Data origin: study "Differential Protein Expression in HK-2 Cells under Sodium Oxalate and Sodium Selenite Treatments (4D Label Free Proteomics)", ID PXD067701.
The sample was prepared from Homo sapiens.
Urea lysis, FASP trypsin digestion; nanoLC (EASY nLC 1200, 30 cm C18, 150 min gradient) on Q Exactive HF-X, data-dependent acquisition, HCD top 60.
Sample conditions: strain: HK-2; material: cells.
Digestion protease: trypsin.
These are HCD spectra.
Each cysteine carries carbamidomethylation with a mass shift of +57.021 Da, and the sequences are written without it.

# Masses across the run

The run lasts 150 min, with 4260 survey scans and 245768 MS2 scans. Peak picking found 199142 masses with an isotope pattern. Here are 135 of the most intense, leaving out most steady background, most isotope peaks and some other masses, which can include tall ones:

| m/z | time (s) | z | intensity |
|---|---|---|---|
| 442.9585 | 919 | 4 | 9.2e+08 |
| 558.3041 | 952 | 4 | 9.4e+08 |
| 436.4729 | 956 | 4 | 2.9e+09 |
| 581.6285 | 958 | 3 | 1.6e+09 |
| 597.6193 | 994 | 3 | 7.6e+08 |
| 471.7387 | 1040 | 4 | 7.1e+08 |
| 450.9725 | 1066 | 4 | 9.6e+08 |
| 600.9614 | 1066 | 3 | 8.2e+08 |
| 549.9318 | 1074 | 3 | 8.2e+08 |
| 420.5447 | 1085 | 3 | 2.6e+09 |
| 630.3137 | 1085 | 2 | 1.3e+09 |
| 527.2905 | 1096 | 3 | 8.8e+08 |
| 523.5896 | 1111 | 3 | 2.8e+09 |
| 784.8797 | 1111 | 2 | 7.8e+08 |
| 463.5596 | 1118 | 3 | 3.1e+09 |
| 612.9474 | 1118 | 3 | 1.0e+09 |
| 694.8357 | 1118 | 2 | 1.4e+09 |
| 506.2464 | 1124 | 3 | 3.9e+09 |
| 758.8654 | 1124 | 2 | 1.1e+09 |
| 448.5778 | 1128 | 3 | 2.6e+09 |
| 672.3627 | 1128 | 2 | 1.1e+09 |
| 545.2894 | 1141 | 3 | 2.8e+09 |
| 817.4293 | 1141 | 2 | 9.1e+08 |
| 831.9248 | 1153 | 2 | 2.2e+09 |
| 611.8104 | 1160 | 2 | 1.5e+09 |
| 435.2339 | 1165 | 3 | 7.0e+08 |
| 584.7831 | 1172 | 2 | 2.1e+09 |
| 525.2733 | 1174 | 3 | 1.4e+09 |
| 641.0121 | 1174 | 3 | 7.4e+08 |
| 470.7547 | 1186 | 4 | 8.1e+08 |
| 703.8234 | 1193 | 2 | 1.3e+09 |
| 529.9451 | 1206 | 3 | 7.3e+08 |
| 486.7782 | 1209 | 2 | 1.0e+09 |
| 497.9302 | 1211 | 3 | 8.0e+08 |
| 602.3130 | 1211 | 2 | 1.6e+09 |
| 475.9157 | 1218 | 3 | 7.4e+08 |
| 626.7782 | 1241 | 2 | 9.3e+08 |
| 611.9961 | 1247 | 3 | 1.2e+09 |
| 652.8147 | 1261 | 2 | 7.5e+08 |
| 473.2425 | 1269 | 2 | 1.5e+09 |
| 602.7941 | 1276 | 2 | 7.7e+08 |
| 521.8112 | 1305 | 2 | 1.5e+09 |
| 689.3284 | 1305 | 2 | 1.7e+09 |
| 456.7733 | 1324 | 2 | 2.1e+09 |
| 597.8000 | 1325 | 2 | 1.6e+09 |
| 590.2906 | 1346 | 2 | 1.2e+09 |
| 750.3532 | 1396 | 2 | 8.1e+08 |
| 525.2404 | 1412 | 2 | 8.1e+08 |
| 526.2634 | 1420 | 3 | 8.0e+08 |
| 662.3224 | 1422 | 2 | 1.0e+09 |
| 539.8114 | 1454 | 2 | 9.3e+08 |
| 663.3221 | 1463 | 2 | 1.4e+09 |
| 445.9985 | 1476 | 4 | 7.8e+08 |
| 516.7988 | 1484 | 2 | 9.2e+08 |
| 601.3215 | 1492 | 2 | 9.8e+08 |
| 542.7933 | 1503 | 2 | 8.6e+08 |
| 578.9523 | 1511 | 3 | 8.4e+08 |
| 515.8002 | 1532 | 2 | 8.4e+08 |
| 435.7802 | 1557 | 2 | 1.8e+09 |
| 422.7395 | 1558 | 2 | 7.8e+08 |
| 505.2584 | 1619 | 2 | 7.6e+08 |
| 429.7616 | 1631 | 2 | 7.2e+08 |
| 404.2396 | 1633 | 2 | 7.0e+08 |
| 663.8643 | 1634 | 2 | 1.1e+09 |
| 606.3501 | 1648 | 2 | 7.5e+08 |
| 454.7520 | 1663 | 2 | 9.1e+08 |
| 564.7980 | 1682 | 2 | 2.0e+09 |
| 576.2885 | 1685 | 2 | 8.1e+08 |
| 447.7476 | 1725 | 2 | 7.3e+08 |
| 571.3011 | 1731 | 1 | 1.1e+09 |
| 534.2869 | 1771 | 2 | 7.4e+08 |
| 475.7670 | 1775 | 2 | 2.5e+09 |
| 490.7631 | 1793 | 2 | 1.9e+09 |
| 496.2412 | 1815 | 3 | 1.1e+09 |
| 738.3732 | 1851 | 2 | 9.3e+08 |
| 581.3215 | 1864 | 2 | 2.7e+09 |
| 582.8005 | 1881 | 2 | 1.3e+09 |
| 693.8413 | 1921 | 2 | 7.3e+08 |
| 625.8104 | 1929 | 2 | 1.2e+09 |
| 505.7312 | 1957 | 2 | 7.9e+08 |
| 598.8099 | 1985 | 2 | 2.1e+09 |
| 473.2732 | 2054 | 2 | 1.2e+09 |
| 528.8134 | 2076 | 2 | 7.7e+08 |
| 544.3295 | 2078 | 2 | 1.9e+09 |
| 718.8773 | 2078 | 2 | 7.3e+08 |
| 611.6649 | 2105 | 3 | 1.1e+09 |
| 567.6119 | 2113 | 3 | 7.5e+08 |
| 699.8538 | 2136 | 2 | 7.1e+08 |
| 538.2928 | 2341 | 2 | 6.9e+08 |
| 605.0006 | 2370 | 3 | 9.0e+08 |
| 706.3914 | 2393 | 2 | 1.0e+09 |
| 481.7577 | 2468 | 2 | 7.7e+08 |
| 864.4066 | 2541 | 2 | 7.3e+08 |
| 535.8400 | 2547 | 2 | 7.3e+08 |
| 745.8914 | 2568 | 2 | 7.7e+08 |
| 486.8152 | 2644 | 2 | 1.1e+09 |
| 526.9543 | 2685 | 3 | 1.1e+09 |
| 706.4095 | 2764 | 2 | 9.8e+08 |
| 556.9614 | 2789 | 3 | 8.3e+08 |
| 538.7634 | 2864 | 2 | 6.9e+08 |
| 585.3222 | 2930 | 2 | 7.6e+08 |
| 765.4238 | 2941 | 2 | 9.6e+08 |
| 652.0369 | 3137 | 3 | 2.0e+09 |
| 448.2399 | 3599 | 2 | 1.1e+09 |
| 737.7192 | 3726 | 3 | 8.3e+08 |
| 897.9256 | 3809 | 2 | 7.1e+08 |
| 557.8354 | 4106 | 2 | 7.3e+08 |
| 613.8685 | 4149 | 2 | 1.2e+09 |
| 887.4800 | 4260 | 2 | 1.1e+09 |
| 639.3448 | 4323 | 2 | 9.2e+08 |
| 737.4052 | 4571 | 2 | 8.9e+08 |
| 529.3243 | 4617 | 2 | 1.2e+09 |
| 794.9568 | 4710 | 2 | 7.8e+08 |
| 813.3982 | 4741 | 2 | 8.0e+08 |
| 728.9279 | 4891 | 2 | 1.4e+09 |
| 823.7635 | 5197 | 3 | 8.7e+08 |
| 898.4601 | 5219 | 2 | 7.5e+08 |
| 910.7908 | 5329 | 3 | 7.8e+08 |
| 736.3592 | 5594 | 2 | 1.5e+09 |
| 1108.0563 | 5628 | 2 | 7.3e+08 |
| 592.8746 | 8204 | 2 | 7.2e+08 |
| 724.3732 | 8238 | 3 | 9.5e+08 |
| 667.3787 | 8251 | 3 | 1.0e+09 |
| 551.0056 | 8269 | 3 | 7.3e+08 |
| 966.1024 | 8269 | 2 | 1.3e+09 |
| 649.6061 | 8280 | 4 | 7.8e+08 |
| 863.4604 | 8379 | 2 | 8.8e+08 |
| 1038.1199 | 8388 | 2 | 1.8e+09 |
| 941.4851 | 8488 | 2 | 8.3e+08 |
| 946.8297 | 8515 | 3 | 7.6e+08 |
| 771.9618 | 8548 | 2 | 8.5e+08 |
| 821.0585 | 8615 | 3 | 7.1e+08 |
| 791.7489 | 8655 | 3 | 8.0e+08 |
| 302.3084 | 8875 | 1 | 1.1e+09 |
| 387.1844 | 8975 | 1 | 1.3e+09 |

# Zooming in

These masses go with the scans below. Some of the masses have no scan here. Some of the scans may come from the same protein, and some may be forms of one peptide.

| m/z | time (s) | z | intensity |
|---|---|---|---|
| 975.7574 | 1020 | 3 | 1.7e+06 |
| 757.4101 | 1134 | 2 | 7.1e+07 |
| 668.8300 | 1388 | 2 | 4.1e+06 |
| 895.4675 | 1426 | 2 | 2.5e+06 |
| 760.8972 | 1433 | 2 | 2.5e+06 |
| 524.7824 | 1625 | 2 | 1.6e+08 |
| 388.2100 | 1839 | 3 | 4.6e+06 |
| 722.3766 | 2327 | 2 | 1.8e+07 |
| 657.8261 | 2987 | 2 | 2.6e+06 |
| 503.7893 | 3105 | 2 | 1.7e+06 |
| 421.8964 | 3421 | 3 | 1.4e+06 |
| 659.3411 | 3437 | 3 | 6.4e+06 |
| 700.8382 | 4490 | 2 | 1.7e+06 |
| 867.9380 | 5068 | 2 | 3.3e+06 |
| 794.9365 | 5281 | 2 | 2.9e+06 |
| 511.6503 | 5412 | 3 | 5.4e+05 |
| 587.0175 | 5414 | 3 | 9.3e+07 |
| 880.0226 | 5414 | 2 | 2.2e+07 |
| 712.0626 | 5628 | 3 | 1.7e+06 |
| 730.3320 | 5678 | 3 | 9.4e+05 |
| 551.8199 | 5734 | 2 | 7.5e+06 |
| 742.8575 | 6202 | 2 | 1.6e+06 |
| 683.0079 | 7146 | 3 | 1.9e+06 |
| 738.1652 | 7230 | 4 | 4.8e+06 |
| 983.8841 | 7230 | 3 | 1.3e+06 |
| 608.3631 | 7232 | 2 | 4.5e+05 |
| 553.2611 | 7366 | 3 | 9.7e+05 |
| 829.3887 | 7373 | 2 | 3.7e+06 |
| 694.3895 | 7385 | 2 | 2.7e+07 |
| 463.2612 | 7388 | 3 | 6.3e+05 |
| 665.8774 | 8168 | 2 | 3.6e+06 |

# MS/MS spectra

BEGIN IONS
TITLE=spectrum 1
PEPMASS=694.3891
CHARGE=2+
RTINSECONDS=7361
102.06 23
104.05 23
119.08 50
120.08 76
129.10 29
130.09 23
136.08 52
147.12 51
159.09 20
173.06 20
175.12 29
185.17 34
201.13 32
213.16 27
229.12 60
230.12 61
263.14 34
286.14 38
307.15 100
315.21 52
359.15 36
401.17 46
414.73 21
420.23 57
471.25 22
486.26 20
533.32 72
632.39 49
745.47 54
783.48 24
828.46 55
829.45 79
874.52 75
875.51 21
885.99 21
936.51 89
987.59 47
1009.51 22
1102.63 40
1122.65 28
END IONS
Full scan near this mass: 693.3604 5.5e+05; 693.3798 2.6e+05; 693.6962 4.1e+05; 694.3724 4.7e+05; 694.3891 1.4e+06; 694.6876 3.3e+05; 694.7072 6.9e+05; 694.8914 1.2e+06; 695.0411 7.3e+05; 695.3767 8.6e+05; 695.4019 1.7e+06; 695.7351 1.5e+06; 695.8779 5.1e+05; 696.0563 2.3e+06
Fragment matches: 102.06 -> imm E, 129.10 -> y(1)-H2O, 130.09 -> y(1)-NH3, 147.12 -> y(1), 173.06 -> b(2), 286.14 -> b(3), 307.15 -> y(2), 401.17 -> b(4), 420.23 -> y(3), 471.25 -> internal LDLE, 533.32 -> y(4), 632.39 -> y(5), 745.47 -> y(6), 874.52 -> y(7), 987.59 -> y(8), 1102.63 -> y(9)
What it could be:
* GDLDLELVLLCK, 0.99
From: Interleukin enhancer-binding factor 3 (ILF3, Q12906)

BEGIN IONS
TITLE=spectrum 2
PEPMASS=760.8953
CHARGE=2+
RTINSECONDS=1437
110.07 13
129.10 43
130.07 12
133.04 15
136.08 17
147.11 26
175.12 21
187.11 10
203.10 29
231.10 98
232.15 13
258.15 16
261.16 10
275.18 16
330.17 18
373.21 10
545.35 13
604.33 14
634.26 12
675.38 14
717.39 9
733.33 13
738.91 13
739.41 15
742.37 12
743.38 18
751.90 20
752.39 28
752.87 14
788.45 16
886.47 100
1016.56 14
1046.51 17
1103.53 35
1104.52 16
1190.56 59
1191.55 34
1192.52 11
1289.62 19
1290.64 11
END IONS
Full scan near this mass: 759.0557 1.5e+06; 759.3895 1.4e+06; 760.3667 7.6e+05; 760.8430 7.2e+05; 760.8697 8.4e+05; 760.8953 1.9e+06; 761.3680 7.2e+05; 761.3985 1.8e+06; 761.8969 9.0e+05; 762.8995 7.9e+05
Fragment matches: 129.10 -> y(1)-H2O, 133.04 -> a(1), 147.11 -> y(1), 258.15 -> y(2)-NH3, 275.18 -> y(2), 604.33 -> y(5), 634.26 -> b(5), 675.38 -> y(6), 733.33 -> b(6), 751.90 -> p-H2O^2, 752.39 -> p-NH3^2, 788.45 -> y(7), 1016.56 -> y(9)
What it could be:
* CTDKEVLASLEQK, 0.99
From: Actin filament-associated protein 1-like 2 (AFAP1L2, Q8N4X5)

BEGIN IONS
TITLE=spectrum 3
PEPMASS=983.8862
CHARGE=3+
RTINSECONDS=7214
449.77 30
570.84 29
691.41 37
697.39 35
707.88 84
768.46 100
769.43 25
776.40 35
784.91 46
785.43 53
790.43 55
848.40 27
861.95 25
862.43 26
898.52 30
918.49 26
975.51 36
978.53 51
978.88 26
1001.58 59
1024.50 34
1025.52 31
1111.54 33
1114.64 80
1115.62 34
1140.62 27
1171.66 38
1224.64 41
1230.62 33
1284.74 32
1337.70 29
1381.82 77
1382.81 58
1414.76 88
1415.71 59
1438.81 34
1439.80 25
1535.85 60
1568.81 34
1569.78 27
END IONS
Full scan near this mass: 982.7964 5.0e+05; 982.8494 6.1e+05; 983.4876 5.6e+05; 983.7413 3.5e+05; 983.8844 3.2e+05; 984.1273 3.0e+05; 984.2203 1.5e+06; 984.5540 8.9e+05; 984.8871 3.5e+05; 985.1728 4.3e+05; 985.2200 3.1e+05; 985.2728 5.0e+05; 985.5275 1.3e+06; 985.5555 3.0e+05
Fragment matches: 449.77 -> b(8)^2, 570.84 -> b(10)^2, 691.41 -> y(14)^2, 707.88 -> b(12)^2, 768.46 -> y(16)^2, 776.40 -> b(14)-NH3^2, 784.91 -> b(14)^2, 785.43 -> b(7), 861.95 -> b(16)^2, 898.52 -> b(8), 918.49 -> b(17)^2, 1001.58 -> y(10), 1114.64 -> y(11), 1284.74 -> y(13), 1381.82 -> y(14), 1438.81 -> y(15), 1535.85 -> y(16), 1568.81 -> b(14)
What it could be:
* PSRPPHLLLECNPGPGILTQALLEAGAK, 0.90
From: Dimethyladenosine transferase 2, mitochondrial (TFB2M, Q9H5Q4)

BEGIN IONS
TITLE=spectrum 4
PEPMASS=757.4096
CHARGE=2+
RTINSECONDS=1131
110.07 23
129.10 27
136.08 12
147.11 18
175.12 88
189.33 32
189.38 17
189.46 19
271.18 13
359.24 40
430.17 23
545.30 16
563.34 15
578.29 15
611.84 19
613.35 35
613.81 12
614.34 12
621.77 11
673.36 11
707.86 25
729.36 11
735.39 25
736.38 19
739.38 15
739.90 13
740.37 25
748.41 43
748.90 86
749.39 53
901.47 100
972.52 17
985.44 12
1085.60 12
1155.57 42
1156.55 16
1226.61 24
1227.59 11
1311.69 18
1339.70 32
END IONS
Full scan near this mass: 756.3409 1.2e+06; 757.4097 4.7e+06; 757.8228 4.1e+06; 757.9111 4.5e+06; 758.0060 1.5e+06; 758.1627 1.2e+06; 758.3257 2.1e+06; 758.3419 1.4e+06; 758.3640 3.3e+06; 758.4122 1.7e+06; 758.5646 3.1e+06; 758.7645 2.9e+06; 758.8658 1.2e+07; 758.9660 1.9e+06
Fragment matches: 175.12 -> y(1), 271.18 -> y(2)-NH3, 359.24 -> y(3), 578.29 -> b(12)^2, 613.35 -> b(6), 613.81 -> b(13)^2, 673.36 -> y(7), 748.41 -> p-H2O^2, 748.90 -> p-NH3^2, 901.47 -> y(9), 1155.57 -> b(12), 1226.61 -> b(13), 1339.70 -> b(14)
What it could be:
* IGTANRPMGAGEALR, 0.90
From: Interleukin enhancer-binding factor 3 (ILF3, Q12906)

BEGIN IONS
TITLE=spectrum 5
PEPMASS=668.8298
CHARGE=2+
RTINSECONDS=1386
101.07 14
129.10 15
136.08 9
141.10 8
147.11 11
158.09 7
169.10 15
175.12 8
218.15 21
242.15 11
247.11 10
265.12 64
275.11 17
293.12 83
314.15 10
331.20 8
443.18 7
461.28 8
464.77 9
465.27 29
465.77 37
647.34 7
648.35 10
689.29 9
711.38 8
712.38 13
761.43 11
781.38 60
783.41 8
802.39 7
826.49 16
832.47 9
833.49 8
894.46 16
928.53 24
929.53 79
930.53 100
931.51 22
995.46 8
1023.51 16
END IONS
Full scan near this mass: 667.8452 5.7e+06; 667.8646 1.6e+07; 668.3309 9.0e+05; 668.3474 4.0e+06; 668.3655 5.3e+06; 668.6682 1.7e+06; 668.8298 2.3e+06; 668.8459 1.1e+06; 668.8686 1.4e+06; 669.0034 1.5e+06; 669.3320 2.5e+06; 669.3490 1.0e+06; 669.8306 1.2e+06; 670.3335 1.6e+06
Fragment matches: 101.07 -> imm Q, 136.08 -> imm Y, 158.09 -> a(2), 175.12 -> y(1), 314.15 -> b(3), 781.38 -> y(6), 894.46 -> y(7), 1023.51 -> y(8)
What it could be:
* NAQELPSMYQR, 0.75
From: Prohibitin-2 (PHB2, Q99623), if the peptide is right

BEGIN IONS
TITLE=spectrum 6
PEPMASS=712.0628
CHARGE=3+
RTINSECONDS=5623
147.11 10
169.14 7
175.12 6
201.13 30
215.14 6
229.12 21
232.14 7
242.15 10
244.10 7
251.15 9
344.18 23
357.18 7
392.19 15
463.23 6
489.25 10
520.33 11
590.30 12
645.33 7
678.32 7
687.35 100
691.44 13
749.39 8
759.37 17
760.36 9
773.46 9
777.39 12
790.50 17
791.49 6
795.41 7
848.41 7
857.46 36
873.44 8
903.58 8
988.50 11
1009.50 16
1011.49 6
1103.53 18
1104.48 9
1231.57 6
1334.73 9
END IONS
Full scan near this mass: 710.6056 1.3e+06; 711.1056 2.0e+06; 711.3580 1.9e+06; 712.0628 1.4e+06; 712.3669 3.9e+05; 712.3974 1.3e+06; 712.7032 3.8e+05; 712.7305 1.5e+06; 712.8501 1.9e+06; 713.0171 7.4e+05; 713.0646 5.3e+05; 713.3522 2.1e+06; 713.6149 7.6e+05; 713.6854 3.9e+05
Fragment matches: 175.12 -> y(1), 232.14 -> y(2), 242.15 -> internal LQ, 244.10 -> internal QD, 251.15 -> b(2), 344.18 -> y(7)^2, 357.18 -> internal LQD, 489.25 -> y(5), 520.33 -> b(5), 590.30 -> y(6), 687.35 -> y(7), 691.44 -> b(6), 790.50 -> b(7), 857.46 -> y(9), 903.58 -> b(8), 988.50 -> y(10), 1103.53 -> y(11), 1231.57 -> y(12), 1334.73 -> b(12)
What it could be:
* LHVAVK(carb)VLQDMGLPTGAEGR, 0.90
From: Interleukin enhancer-binding factor 3 (ILF3, Q12906)

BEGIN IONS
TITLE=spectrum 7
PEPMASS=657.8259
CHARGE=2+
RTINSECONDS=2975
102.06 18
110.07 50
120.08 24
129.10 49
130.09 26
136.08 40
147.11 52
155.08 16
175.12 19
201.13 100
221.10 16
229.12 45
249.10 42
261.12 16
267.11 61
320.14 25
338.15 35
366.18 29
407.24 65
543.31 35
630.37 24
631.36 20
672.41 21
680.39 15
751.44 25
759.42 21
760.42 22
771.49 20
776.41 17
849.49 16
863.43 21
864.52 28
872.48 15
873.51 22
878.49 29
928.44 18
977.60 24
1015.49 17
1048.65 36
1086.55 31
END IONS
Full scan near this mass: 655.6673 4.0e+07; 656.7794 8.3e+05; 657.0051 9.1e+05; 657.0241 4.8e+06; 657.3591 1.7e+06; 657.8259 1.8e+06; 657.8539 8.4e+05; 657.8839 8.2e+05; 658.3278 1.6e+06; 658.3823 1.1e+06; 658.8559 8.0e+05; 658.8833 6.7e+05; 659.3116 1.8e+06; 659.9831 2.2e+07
Fragment matches: 102.06 -> imm E, 129.10 -> y(1)-H2O, 130.09 -> y(1)-NH3, 136.08 -> imm Y, 147.11 -> y(1), 201.13 -> a(2), 229.12 -> b(2), 928.44 -> y(8), 1015.49 -> y(9)
What it could be:
* DIASGMEYLSTK, 0.70
From: Tyrosine-protein kinase receptor UFO (AXL, P30530), if the peptide is right

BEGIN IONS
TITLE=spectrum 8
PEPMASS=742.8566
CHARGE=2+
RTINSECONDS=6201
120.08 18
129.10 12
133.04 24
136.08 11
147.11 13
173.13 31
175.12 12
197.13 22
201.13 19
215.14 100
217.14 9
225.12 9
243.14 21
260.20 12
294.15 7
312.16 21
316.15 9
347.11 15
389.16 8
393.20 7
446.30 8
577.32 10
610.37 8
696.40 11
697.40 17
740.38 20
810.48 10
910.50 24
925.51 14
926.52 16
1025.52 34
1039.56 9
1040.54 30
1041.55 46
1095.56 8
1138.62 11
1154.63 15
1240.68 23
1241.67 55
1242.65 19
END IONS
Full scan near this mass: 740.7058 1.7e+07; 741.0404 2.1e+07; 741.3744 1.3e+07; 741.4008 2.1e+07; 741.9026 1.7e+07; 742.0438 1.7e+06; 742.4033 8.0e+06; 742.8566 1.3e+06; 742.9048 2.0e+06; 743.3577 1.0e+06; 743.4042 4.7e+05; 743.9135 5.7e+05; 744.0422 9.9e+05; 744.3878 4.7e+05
Fragment matches: 133.04 -> imm C(cam), 136.08 -> imm Y, 175.12 -> y(1), 347.11 -> b(3), 393.20 -> y(3), 577.32 -> y(5), 740.38 -> y(6), 910.50 -> y(8), 1025.52 -> y(9), 1138.62 -> y(10)
What it could be:
* ADCLDGLYALMSR, 0.99
From: Tyrosine-protein kinase receptor UFO (AXL, P30530)

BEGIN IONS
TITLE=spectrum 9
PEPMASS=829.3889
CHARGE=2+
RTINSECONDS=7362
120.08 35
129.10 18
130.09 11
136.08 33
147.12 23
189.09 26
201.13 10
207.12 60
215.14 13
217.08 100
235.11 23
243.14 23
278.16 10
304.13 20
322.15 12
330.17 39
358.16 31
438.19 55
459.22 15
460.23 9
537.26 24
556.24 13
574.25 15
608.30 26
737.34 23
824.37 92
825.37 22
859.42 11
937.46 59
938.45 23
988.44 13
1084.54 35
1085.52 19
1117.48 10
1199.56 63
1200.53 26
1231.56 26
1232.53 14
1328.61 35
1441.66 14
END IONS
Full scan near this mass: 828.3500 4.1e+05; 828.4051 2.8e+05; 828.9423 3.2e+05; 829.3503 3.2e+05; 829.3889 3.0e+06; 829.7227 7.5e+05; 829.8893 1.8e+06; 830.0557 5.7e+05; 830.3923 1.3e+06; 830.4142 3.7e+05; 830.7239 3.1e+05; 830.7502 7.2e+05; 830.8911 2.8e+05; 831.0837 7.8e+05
Fragment matches: 120.08 -> imm F, 129.10 -> y(1)-H2O, 130.09 -> y(1)-NH3, 147.12 -> y(1), 189.09 -> a(2), 201.13 -> internal LS, 215.14 -> internal EL-CO, 217.08 -> b(2), 243.14 -> internal EL, 278.16 -> y(2), 330.17 -> b(3), 358.16 -> internal LED, 438.19 -> y(3), 459.22 -> b(4), 460.23 -> y(8)-H2O^2, 537.26 -> y(4), 556.24 -> b(5)-H2O, 574.25 -> b(5), 608.30 -> y(5), 737.34 -> y(6), 824.37 -> y(7), 937.46 -> y(8), 1084.54 -> y(9), 1199.56 -> y(10), 1328.61 -> y(11)
What it could be:
* SELEDFLSEAVCMK, 0.99
From: Tyrosine-protein kinase receptor UFO (AXL, P30530)

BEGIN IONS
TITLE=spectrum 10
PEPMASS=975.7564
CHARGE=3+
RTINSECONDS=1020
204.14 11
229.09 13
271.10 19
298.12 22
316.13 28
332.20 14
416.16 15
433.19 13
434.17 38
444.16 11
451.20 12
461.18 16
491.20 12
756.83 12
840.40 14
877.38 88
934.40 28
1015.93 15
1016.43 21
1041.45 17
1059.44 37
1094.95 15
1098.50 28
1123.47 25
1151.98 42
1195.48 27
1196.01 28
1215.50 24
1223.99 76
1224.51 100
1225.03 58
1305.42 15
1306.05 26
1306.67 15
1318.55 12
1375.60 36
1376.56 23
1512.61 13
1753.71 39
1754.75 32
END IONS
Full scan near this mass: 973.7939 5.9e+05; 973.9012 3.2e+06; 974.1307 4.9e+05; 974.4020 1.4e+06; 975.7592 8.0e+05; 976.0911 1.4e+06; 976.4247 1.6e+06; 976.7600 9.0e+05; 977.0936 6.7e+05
Fragment matches: 204.14 -> y(2), 229.09 -> b(3), 298.12 -> b(4)-H2O, 316.13 -> b(4), 332.20 -> y(3), 461.18 -> b(5)-H2O, 756.83 -> y(17)^2, 840.40 -> y(9), 877.38 -> y(20)^2, 934.40 -> y(21)^2, 1015.93 -> y(22)^2, 1016.43 -> y(22)^2 iso1, 1041.45 -> y(12), 1059.44 -> y(23)^2, 1094.95 -> y(24)^2, 1098.50 -> y(13), 1123.47 -> y(25)^2, 1151.98 -> y(26)^2, 1195.48 -> y(27)^2, 1215.50 -> y(28)-NH3^2, 1318.55 -> y(15), 1375.60 -> y(16)
What it could be:
* GGNSYGSGGASYNPGSHGGYGGGSGGGSSYQGK, 0.99
From: Interleukin enhancer-binding factor 3 (ILF3, Q12906)

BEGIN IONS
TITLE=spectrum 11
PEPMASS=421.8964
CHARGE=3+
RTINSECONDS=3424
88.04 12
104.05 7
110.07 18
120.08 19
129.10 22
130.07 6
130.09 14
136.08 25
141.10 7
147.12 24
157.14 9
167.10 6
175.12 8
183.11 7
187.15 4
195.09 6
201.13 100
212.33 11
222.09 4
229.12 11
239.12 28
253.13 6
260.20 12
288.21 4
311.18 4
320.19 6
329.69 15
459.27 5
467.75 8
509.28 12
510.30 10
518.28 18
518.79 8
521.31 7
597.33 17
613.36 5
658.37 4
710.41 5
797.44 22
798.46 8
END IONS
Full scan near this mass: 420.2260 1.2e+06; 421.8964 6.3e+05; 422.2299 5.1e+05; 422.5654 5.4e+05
Fragment matches: 88.04 -> a(1), 110.07 -> imm H, 129.10 -> y(1)-H2O, 130.09 -> y(1)-NH3, 136.08 -> imm Y, 147.12 -> y(1), 201.13 -> a(2), 229.12 -> b(2), 239.12 -> internal TH, 260.20 -> y(2), 467.75 -> y(8)^2, 509.28 -> y(9)-H2O^2, 510.30 -> y(4), 518.28 -> y(9)^2, 597.33 -> y(5), 710.41 -> y(6), 797.44 -> y(7)
What it could be:
* DLTHSLSSYLK, 0.99
From: Protein CMSS1 (CMSS1, Q9BQ75)

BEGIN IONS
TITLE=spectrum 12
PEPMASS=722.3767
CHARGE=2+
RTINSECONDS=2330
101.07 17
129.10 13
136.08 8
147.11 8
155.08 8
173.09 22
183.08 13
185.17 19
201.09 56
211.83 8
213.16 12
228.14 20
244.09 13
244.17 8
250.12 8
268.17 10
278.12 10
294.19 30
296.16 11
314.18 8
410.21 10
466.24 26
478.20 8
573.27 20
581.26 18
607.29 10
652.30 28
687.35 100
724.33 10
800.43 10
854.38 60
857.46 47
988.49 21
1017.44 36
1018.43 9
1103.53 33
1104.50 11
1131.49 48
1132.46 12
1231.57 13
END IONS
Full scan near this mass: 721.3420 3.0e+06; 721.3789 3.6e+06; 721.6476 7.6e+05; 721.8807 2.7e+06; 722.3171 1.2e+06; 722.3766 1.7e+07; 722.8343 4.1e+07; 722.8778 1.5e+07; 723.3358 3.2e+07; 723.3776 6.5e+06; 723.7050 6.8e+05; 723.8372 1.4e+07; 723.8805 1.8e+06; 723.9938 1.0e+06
Compared with scan 6, this peptide measures about 690.43 Da lighter. Recurring here: that scan's y(7), y(9), y(10), y(11) and y(12).
Fragment matches: 101.07 -> imm Q, 185.17 -> a(2), 213.16 -> b(2), 268.17 -> internal GLP, 573.27 -> y(6)-NH3, 607.29 -> y(12)-H2O^2, 687.35 -> y(7), 800.43 -> y(8), 857.46 -> y(9), 988.49 -> y(10), 1103.53 -> y(11), 1231.57 -> y(12)
What it could be:
* VLQDMGLPTGAEGR, 0.90
From: Interleukin enhancer-binding factor 3 (ILF3, Q12906)

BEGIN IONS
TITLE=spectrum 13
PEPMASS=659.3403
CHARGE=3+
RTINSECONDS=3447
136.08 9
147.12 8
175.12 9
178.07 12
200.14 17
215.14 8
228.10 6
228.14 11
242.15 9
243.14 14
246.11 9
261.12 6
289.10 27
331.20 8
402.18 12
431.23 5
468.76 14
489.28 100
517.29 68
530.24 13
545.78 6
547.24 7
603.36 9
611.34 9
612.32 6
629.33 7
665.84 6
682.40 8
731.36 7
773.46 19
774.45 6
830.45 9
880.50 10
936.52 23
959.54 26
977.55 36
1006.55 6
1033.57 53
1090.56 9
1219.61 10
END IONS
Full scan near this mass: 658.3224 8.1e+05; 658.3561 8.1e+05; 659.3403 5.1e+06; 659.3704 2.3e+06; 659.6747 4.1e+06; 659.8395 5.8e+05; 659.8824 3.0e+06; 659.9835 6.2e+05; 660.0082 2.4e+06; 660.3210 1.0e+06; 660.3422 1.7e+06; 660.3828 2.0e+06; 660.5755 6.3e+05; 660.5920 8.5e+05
Fragment matches: 175.12 -> y(1), 289.10 -> b(2), 402.18 -> b(3), 468.76 -> y(7)^2, 517.29 -> y(8)^2, 530.24 -> b(4), 611.34 -> y(4), 665.84 -> y(11)-NH3^2, 936.52 -> y(7), 1033.57 -> y(8)
What it could be:
* CQLQVQGEPPEVHWLR, 0.99
From: Tyrosine-protein kinase receptor UFO (AXL, P30530)

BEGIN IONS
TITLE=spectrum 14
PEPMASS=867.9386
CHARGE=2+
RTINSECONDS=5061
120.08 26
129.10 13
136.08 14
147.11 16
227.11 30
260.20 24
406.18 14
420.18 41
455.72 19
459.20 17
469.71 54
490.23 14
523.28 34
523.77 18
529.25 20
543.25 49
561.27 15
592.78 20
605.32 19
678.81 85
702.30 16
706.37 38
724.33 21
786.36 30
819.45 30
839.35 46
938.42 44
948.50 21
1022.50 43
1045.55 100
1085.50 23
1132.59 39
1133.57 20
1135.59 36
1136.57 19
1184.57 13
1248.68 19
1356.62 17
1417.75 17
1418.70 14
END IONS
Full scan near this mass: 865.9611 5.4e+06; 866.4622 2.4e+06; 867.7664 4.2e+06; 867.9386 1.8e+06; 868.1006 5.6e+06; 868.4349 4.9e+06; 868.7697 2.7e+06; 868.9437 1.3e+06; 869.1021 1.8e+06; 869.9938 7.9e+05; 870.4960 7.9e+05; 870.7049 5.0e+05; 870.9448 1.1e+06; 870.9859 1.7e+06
Fragment matches: 129.10 -> y(1)-H2O, 136.08 -> imm Y, 147.11 -> y(1), 490.23 -> y(4), 561.27 -> y(5), 724.33 -> y(6), 1022.50 -> y(9), 1135.59 -> y(10), 1248.68 -> y(11)
What it could be:
* GGEGWILGQIYANNDK, 0.90
From: Large ribosomal subunit protein bL28m (MRPL28, Q13084)

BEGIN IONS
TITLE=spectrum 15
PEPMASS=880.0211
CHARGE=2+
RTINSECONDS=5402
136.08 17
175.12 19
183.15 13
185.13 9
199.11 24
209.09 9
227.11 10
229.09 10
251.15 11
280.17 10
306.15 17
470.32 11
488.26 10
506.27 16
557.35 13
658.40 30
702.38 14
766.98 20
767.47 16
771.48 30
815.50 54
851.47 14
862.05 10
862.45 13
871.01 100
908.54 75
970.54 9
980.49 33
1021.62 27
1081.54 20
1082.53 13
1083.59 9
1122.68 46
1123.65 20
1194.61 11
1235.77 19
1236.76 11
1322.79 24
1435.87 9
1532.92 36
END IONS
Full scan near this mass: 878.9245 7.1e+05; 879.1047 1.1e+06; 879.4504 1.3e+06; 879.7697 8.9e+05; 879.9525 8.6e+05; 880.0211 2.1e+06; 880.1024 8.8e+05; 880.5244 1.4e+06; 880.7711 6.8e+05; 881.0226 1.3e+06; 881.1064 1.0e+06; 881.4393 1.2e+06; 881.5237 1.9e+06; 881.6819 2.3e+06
Fragment matches: 175.12 -> y(1), 199.11 -> a(2), 209.09 -> b(2)-H2O, 227.11 -> b(2), 251.15 -> internal IH, 306.15 -> b(3)-H2O, 506.27 -> b(5)-H2O, 557.35 -> y(5), 658.40 -> y(6), 766.98 -> y(14)^2, 771.48 -> y(7), 815.50 -> y(15)^2, 871.01 -> p-H2O^2, 908.54 -> y(8), 970.54 -> b(9)-H2O, 1021.62 -> y(9), 1122.68 -> y(10), 1235.77 -> y(11), 1322.79 -> y(12)
What it could be:
* EPPLSLTIHLTSPVVR, 0.99
From: Interleukin enhancer-binding factor 3 (ILF3, Q12906)

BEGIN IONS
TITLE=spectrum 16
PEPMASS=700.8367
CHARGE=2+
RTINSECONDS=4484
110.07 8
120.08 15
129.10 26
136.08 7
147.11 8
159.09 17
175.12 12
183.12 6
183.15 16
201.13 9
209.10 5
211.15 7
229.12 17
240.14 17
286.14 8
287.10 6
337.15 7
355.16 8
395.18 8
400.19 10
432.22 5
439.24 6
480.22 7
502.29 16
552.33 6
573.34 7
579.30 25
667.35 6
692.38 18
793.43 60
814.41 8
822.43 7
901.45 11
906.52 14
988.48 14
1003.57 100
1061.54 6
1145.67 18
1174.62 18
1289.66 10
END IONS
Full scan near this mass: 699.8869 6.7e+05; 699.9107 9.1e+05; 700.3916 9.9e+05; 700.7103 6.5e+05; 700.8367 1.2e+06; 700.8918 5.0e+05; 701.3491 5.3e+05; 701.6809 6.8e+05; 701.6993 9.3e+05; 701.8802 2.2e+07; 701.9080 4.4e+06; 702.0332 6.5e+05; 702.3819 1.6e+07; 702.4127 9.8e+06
Fragment matches: 120.08 -> imm F, 136.08 -> imm Y, 159.09 -> imm W, 175.12 -> y(1), 209.10 -> b(2)-H2O, 395.18 -> b(3)-H2O, 439.24 -> y(3), 667.35 -> y(5), 814.41 -> y(6), 901.45 -> y(7), 988.48 -> y(8)
What it could be:
* EPWSSFDIYTR, 0.98
From: Dimethyladenosine transferase 2, mitochondrial (TFB2M, Q9H5Q4)

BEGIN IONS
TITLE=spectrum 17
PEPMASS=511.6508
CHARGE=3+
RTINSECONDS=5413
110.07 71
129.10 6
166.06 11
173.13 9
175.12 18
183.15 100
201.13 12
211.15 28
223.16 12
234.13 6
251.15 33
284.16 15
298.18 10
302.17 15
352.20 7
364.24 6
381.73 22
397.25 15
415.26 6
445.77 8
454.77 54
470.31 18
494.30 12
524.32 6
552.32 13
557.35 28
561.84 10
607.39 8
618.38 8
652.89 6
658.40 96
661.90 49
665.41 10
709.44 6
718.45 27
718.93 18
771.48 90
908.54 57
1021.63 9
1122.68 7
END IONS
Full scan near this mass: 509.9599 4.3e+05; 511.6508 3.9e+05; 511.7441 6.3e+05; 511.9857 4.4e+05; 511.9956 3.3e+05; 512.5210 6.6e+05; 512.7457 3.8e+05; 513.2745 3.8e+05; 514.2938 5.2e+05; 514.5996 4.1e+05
Against scan 15, this peptide measures about 226.10 Da lighter. The peaks in common include that scan's y(1), y(5), y(6), y(7), y(8), y(9) and y(10).
Fragment matches: 110.07 -> imm H, 173.13 -> internal LS-CO, 175.12 -> y(1), 183.15 -> a(2), 201.13 -> internal LS, 211.15 -> b(2), 223.16 -> internal IH-CO, 251.15 -> internal IH, 284.16 -> internal SPV, 298.18 -> b(3), 302.17 -> internal SLT, 352.20 -> internal TIH, 364.24 -> internal IHL, 381.73 -> b(7)^2, 415.26 -> internal LSLT, 445.77 -> y(8)-H2O^2, 454.77 -> y(8)^2, 470.31 -> y(4), 494.30 -> b(5)-H2O, 557.35 -> y(5), 561.84 -> y(10)^2, 607.39 -> b(6)-H2O, 618.38 -> y(11)^2, 652.89 -> y(12)-H2O^2, 658.40 -> y(6), 661.90 -> y(12)^2, 709.44 -> y(13)-H2O^2, 718.45 -> y(13)^2, 771.48 -> y(7), 908.54 -> y(8), 1021.63 -> y(9), 1122.68 -> y(10)
What it could be:
* PLSLTIHLTSPVVR, 0.99
From: Interleukin enhancer-binding factor 3 (ILF3, Q12906)

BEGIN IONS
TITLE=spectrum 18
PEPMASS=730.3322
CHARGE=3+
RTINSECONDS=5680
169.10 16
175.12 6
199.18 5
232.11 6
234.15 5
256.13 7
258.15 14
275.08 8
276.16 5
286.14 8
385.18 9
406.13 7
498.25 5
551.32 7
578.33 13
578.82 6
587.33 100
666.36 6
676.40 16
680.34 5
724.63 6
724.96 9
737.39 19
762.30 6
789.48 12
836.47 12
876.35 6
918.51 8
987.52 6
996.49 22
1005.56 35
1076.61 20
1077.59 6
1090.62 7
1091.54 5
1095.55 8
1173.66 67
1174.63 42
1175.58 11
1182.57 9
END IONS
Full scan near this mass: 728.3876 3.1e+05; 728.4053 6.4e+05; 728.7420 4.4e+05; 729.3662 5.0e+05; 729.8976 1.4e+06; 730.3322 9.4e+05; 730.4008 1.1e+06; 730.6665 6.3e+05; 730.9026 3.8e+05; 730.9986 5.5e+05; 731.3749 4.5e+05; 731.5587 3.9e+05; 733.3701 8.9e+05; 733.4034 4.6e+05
Fragment matches: 234.15 -> y(2), 275.08 -> b(2), 276.16 -> y(5)^2, 406.13 -> b(3), 551.32 -> y(5), 666.36 -> y(6), 737.39 -> y(7), 762.30 -> b(6), 836.47 -> y(8), 876.35 -> b(7), 996.49 -> y(9), 1095.55 -> y(10)
What it could be:
* NCMLNENMSVCVADFGLSK, 0.99
From: Tyrosine-protein kinase receptor UFO (AXL, P30530)

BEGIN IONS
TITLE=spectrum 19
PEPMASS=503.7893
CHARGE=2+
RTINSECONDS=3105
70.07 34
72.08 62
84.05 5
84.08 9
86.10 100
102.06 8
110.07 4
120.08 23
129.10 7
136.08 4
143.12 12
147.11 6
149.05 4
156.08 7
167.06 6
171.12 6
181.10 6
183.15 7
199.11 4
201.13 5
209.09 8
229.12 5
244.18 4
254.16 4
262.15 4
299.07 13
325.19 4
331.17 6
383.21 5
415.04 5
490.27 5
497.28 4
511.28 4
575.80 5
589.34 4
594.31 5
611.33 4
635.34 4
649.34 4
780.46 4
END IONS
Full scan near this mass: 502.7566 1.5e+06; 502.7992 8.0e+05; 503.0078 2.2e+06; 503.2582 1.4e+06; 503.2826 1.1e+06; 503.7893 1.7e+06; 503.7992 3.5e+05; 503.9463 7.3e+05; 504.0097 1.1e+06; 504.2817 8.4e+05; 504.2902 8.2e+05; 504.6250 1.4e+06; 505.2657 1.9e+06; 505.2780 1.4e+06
Fragment matches: no assignments
What it could be: unidentified

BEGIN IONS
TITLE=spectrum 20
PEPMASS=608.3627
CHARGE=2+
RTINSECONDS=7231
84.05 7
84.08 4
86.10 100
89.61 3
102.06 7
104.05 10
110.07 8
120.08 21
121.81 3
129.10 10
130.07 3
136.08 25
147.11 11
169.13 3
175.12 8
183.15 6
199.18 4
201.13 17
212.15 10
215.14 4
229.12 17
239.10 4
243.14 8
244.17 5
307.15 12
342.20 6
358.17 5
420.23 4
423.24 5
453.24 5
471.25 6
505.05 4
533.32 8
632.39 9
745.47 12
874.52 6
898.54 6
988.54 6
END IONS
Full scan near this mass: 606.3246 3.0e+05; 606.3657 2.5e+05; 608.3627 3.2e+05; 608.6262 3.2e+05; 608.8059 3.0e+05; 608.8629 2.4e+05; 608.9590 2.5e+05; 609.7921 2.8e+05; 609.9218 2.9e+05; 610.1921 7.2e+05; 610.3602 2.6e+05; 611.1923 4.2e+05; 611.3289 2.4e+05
Relative to scan 1, the neutral mass is about 172.05 Da lighter. Shared peaks include that scan's y(1), y(2), y(3), y(4), y(5), y(6) and y(7). Moved by the same mass: scan 1's b(4) to 229.12 (b(2) here).
Fragment matches: 84.05 -> imm E-H2O, 84.08 -> imm K-NH3, 86.10 -> imm L/I, 102.06 -> imm E, 129.10 -> y(1)-H2O, 147.11 -> y(1), 201.13 -> a(2), 229.12 -> b(2), 243.14 -> internal LE, 307.15 -> y(2), 342.20 -> b(3), 420.23 -> y(3), 453.24 -> b(4)-H2O, 471.25 -> b(4), 533.32 -> y(4), 632.39 -> y(5), 745.47 -> y(6), 874.52 -> y(7)
What it could be:
* LDLELVLLCK, 0.99
From: Interleukin enhancer-binding factor 3 (ILF3, Q12906)

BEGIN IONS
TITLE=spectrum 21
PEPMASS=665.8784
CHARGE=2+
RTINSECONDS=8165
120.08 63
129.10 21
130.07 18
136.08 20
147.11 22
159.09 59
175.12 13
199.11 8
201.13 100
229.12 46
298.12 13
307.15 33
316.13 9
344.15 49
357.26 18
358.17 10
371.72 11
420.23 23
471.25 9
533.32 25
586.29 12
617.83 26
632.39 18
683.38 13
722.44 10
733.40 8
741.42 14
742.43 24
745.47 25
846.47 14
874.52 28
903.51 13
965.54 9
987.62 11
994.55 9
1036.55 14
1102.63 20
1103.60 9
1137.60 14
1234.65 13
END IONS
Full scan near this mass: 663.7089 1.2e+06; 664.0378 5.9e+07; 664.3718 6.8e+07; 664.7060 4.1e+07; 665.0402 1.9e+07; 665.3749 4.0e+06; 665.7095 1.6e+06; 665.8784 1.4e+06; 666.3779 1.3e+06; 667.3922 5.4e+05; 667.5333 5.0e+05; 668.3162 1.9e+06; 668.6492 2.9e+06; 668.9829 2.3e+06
Against scan 1, the neutral mass is about 57.02 Da lighter. Recurring here: scan 1's y(1), y(2), y(3), y(4), y(5), y(6), y(7) and y(9). Shifted by that mass: scan 1's b(3) to 229.12 (b(2) here), b(4) to 344.15 (b(3) here).
Fragment matches: 129.10 -> y(1)-H2O, 147.11 -> y(1), 201.13 -> a(2), 229.12 -> b(2), 307.15 -> y(2), 344.15 -> b(3), 358.17 -> internal DLE, 420.23 -> y(3), 471.25 -> internal LDLE, 533.32 -> y(4), 632.39 -> y(5), 745.47 -> y(6), 874.52 -> y(7), 1102.63 -> y(9)
What it could be:
* DLDLELVLLCK, 0.99
From: Interleukin enhancer-binding factor 3 (ILF3, Q12906)

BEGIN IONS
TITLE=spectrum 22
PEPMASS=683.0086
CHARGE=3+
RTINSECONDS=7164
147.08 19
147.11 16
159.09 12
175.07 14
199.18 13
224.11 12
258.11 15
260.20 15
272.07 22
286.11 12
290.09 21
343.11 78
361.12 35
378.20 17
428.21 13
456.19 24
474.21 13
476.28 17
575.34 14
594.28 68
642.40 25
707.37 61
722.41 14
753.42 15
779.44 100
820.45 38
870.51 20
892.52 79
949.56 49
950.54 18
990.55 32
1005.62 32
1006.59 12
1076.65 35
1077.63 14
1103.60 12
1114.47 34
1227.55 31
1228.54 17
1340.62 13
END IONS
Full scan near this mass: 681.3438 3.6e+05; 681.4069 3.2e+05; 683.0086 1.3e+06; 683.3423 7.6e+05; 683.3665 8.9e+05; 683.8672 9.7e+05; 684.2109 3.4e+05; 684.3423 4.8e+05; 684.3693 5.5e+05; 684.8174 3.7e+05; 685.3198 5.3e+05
Fragment matches: 147.08 -> a(2), 147.11 -> y(1), 159.09 -> imm W, 175.07 -> b(2), 286.11 -> b(3)-H2O, 378.20 -> y(4), 594.28 -> y(6), 707.37 -> y(7), 820.45 -> y(8), 990.55 -> y(10), 1114.47 -> b(10), 1227.55 -> b(11), 1340.62 -> b(12)
What it could be:
* SSEEMGHWLGLLLSESGSK, 0.90
From: Actin filament-associated protein 1-like 2 (AFAP1L2, Q8N4X5)

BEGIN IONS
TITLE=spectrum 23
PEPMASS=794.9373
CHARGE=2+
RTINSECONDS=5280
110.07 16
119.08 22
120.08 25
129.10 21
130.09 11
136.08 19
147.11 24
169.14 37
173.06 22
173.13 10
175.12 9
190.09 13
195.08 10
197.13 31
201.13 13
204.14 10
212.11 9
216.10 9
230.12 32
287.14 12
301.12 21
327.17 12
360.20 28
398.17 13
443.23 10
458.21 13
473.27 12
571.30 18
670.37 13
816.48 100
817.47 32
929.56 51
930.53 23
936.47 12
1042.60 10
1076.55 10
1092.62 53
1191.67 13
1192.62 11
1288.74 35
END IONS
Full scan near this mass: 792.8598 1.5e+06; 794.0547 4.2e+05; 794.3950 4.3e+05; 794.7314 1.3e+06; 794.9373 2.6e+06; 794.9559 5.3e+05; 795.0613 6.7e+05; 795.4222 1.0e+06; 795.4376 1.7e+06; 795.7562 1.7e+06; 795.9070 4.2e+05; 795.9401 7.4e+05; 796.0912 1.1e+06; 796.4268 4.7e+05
Fragment matches: 129.10 -> y(1)-H2O, 130.09 -> y(1)-NH3, 136.08 -> imm Y, 147.11 -> y(1), 169.14 -> internal PV-CO, 173.06 -> b(2), 197.13 -> internal PV, 212.11 -> internal TQ-H2O, 230.12 -> internal TQ, 301.12 -> b(3), 327.17 -> internal PTQ, 360.20 -> internal PVY, 398.17 -> b(4), 458.21 -> internal PTQM, 473.27 -> y(4)-NH3, 670.37 -> internal PTQMLV, 816.48 -> y(7), 929.56 -> y(8), 1092.62 -> y(9), 1191.67 -> y(10), 1288.74 -> y(11)
What it could be:
* GDQPVYLPTQMLVK, 0.99
From: Tyrosine-protein kinase receptor UFO (AXL, P30530)

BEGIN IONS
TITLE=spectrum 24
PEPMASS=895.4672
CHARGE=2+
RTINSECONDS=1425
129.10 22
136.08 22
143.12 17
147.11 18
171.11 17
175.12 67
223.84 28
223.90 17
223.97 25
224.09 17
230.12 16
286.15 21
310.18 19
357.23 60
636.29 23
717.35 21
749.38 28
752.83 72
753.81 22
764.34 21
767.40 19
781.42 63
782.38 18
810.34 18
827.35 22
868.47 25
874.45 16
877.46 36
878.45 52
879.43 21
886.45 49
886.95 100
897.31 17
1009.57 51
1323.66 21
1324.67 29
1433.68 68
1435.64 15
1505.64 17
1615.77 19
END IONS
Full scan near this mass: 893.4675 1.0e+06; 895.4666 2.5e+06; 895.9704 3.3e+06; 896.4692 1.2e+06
Fragment matches: 136.08 -> imm Y, 175.12 -> y(1), 286.15 -> y(2)-NH3, 357.23 -> b(3), 717.35 -> y(12)^2, 764.34 -> y(6)-NH3, 878.45 -> b(8)-H2O, 879.43 -> b(8)-NH3, 886.45 -> p-H2O^2, 886.95 -> p-NH3^2, 1324.67 -> b(12), 1433.68 -> y(12), 1615.77 -> b(14)
What it could be:
* LSRPNAQELPSMYQR, 0.45
From: Prohibitin-2 (PHB2, Q99623), if the peptide is right

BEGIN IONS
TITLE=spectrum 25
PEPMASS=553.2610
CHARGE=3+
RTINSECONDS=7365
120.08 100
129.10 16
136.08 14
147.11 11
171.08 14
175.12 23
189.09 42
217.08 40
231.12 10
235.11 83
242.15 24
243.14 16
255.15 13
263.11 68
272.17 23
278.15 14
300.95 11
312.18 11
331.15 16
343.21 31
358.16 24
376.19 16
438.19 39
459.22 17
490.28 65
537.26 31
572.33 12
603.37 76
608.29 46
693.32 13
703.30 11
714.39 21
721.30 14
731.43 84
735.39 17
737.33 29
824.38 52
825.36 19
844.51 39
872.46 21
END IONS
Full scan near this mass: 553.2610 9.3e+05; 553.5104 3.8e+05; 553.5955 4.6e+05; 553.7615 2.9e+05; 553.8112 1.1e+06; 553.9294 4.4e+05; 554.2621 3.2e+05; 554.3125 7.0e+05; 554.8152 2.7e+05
The same neutral mass as scan 9, in a different charge state and at about the same time. Recurring here: scan 9's b(2), y(1), y(2), y(3), y(4), y(5), y(6) and y(7).
Fragment matches: 120.08 -> imm F, 129.10 -> y(1)-H2O, 147.11 -> y(1), 189.09 -> a(2), 217.08 -> b(2), 278.15 -> y(2), 358.16 -> internal LED, 376.19 -> internal DFL, 438.19 -> y(3), 537.26 -> y(4), 608.29 -> y(5), 703.30 -> b(6)-H2O, 721.30 -> b(6), 737.33 -> y(6), 824.38 -> y(7)
What it could be:
* SELEDFLSEAVCMK, 0.99
From: Tyrosine-protein kinase receptor UFO (AXL, P30530)

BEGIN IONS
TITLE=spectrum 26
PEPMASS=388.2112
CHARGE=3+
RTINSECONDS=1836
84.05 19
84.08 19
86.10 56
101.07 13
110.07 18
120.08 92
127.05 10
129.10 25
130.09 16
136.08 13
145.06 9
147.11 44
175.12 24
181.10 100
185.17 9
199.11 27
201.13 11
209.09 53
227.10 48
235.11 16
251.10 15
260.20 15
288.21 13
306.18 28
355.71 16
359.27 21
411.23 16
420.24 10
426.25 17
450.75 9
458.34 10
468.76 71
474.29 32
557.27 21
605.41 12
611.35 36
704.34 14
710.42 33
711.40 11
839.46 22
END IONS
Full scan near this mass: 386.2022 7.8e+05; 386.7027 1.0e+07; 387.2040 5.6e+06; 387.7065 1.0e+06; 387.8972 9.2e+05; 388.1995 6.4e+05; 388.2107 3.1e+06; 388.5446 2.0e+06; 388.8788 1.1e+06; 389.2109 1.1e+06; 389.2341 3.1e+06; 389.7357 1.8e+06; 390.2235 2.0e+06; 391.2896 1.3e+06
Against scan 13, the neutral mass is about 813.39 Da lighter. Shared peaks include scan 13's y(1), y(4) and y(7)^2.
Fragment matches: 84.05 -> imm E-H2O, 86.10 -> imm L/I, 110.07 -> imm H, 175.12 -> y(1), 199.11 -> a(2), 209.09 -> b(2)-H2O, 227.10 -> b(2), 288.21 -> y(2), 306.18 -> y(4)^2, 355.71 -> y(5)^2, 411.23 -> y(6)-H2O^2, 420.24 -> y(6)^2, 468.76 -> y(7)^2, 474.29 -> y(3), 611.35 -> y(4), 710.42 -> y(5), 839.46 -> y(6)
What it could be:
* EPPEVHWLR, 0.99
From: Tyrosine-protein kinase receptor UFO (AXL, P30530)

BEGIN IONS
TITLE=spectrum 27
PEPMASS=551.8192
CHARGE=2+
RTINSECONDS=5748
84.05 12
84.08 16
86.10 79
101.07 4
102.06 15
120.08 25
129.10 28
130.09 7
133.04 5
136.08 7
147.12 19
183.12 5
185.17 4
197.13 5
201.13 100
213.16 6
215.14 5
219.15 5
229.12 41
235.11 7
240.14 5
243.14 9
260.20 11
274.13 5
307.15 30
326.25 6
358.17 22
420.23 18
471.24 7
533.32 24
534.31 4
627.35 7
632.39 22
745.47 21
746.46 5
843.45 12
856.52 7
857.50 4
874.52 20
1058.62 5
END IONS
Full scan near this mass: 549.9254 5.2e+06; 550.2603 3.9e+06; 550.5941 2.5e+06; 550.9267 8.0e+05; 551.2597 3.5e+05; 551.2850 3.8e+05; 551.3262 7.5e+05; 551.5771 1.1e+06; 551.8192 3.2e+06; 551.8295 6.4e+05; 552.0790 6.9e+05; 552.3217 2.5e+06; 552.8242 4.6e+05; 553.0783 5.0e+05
Compared with scan 20, this peptide measures about 113.09 Da lighter. Recurring here: that scan's y(1), y(2), y(3), y(4), y(5), y(6) and y(7). Moved by the same mass: that scan's b(3) to 229.12 (b(2) here), b(4) to 358.17 (b(3) here).
Fragment matches: 84.05 -> imm E-H2O, 84.08 -> imm K-NH3, 86.10 -> imm L/I, 102.06 -> imm E, 129.10 -> y(1)-H2O, 130.09 -> y(1)-NH3, 133.04 -> imm C(cam), 147.12 -> y(1), 185.17 -> internal LV-CO, 201.13 -> a(2), 213.16 -> internal LV, 215.14 -> internal LE-CO, 229.12 -> b(2), 243.14 -> internal LE, 274.13 -> internal LC, 307.15 -> y(2), 326.25 -> internal LVL, 358.17 -> b(3), 420.23 -> y(3), 533.32 -> y(4), 632.39 -> y(5), 745.47 -> y(6), 857.50 -> y(7)-NH3, 874.52 -> y(7)
What it could be:
* DLELVLLCK, 0.99
From: Interleukin enhancer-binding factor 3 (ILF3, Q12906)

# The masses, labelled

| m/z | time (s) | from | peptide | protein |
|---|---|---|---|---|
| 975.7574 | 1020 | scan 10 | GGNSYGSGGASYNPGSHGGYGGGSGGGSSYQGK | ILF3 |
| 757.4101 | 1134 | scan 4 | IGTANRPMGAGEALR | ILF3 |
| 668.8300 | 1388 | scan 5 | NAQELPSMYQR (uncertain) | PHB2, if the peptide is right |
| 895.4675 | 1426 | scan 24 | LSRPNAQELPSMYQR (only a guess) | PHB2, if the peptide is right |
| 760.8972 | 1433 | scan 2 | CTDKEVLASLEQK | AFAP1L2 |
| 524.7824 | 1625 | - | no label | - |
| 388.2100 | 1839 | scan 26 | EPPEVHWLR | AXL |
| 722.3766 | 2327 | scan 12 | VLQDMGLPTGAEGR | ILF3 |
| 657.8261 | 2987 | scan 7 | DIASGMEYLSTK (uncertain) | AXL, if the peptide is right |
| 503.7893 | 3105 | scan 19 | no label | - |
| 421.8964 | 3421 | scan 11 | DLTHSLSSYLK | CMSS1 |
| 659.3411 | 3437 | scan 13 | CQLQVQGEPPEVHWLR | AXL |
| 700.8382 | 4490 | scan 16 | EPWSSFDIYTR | TFB2M |
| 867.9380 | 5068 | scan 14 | GGEGWILGQIYANNDK | MRPL28 |
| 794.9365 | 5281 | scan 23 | GDQPVYLPTQMLVK | AXL |
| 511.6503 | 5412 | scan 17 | PLSLTIHLTSPVVR | ILF3 |
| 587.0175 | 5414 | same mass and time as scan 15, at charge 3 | EPPLSLTIHLTSPVVR | ILF3 |
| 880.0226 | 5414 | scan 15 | EPPLSLTIHLTSPVVR | ILF3 |
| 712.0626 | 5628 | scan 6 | LHVAVK(carb)VLQDMGLPTGAEGR | ILF3 |
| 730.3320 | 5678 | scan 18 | NCMLNENMSVCVADFGLSK | AXL |
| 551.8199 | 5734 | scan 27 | DLELVLLCK | ILF3 |
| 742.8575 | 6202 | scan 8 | ADCLDGLYALMSR | AXL |
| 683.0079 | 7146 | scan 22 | SSEEMGHWLGLLLSESGSK | AFAP1L2 |
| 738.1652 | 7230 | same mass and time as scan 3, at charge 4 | PSRPPHLLLECNPGPGILTQALLEAGAK | TFB2M |
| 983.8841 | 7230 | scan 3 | PSRPPHLLLECNPGPGILTQALLEAGAK | TFB2M |
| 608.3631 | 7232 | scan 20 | LDLELVLLCK | ILF3 |
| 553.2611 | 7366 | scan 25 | SELEDFLSEAVCMK | AXL |
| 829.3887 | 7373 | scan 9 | SELEDFLSEAVCMK | AXL |
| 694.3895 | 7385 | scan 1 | GDLDLELVLLCK | ILF3 |
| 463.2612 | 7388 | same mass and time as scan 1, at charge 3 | GDLDLELVLLCK | ILF3 |
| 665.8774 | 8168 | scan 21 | DLDLELVLLCK | ILF3 |

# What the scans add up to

- Scans 1, 4, 6, 10, 12, 15, 17, 20, 21 and 27: 10 peptides of Interleukin enhancer-binding factor 3 (ILF3, Q12906). These scans cover residues 106-117, 162-177, 259-273, 455-474 and 817-849 of its 894 residues.
- Scans 2 and 22: 2 peptides of Actin filament-associated protein 1-like 2 (AFAP1L2, Q8N4X5). These scans cover residues 431-449 and 703-715 of its 818 residues.
- Scans 3 and 16: 2 peptides of Dimethyladenosine transferase 2, mitochondrial (TFB2M, Q9H5Q4). These scans cover residues 92-119 and 266-276 of its 396 residues.
- Scans 8, 9, 13, 18, 23, 25 and 26: 6 peptides of Tyrosine-protein kinase receptor UFO (AXL, P30530). These scans cover residues 56-71, 577-590, 638-651, 677-695 and 772-784 of its 894 residues. Scan 7 may belong here too.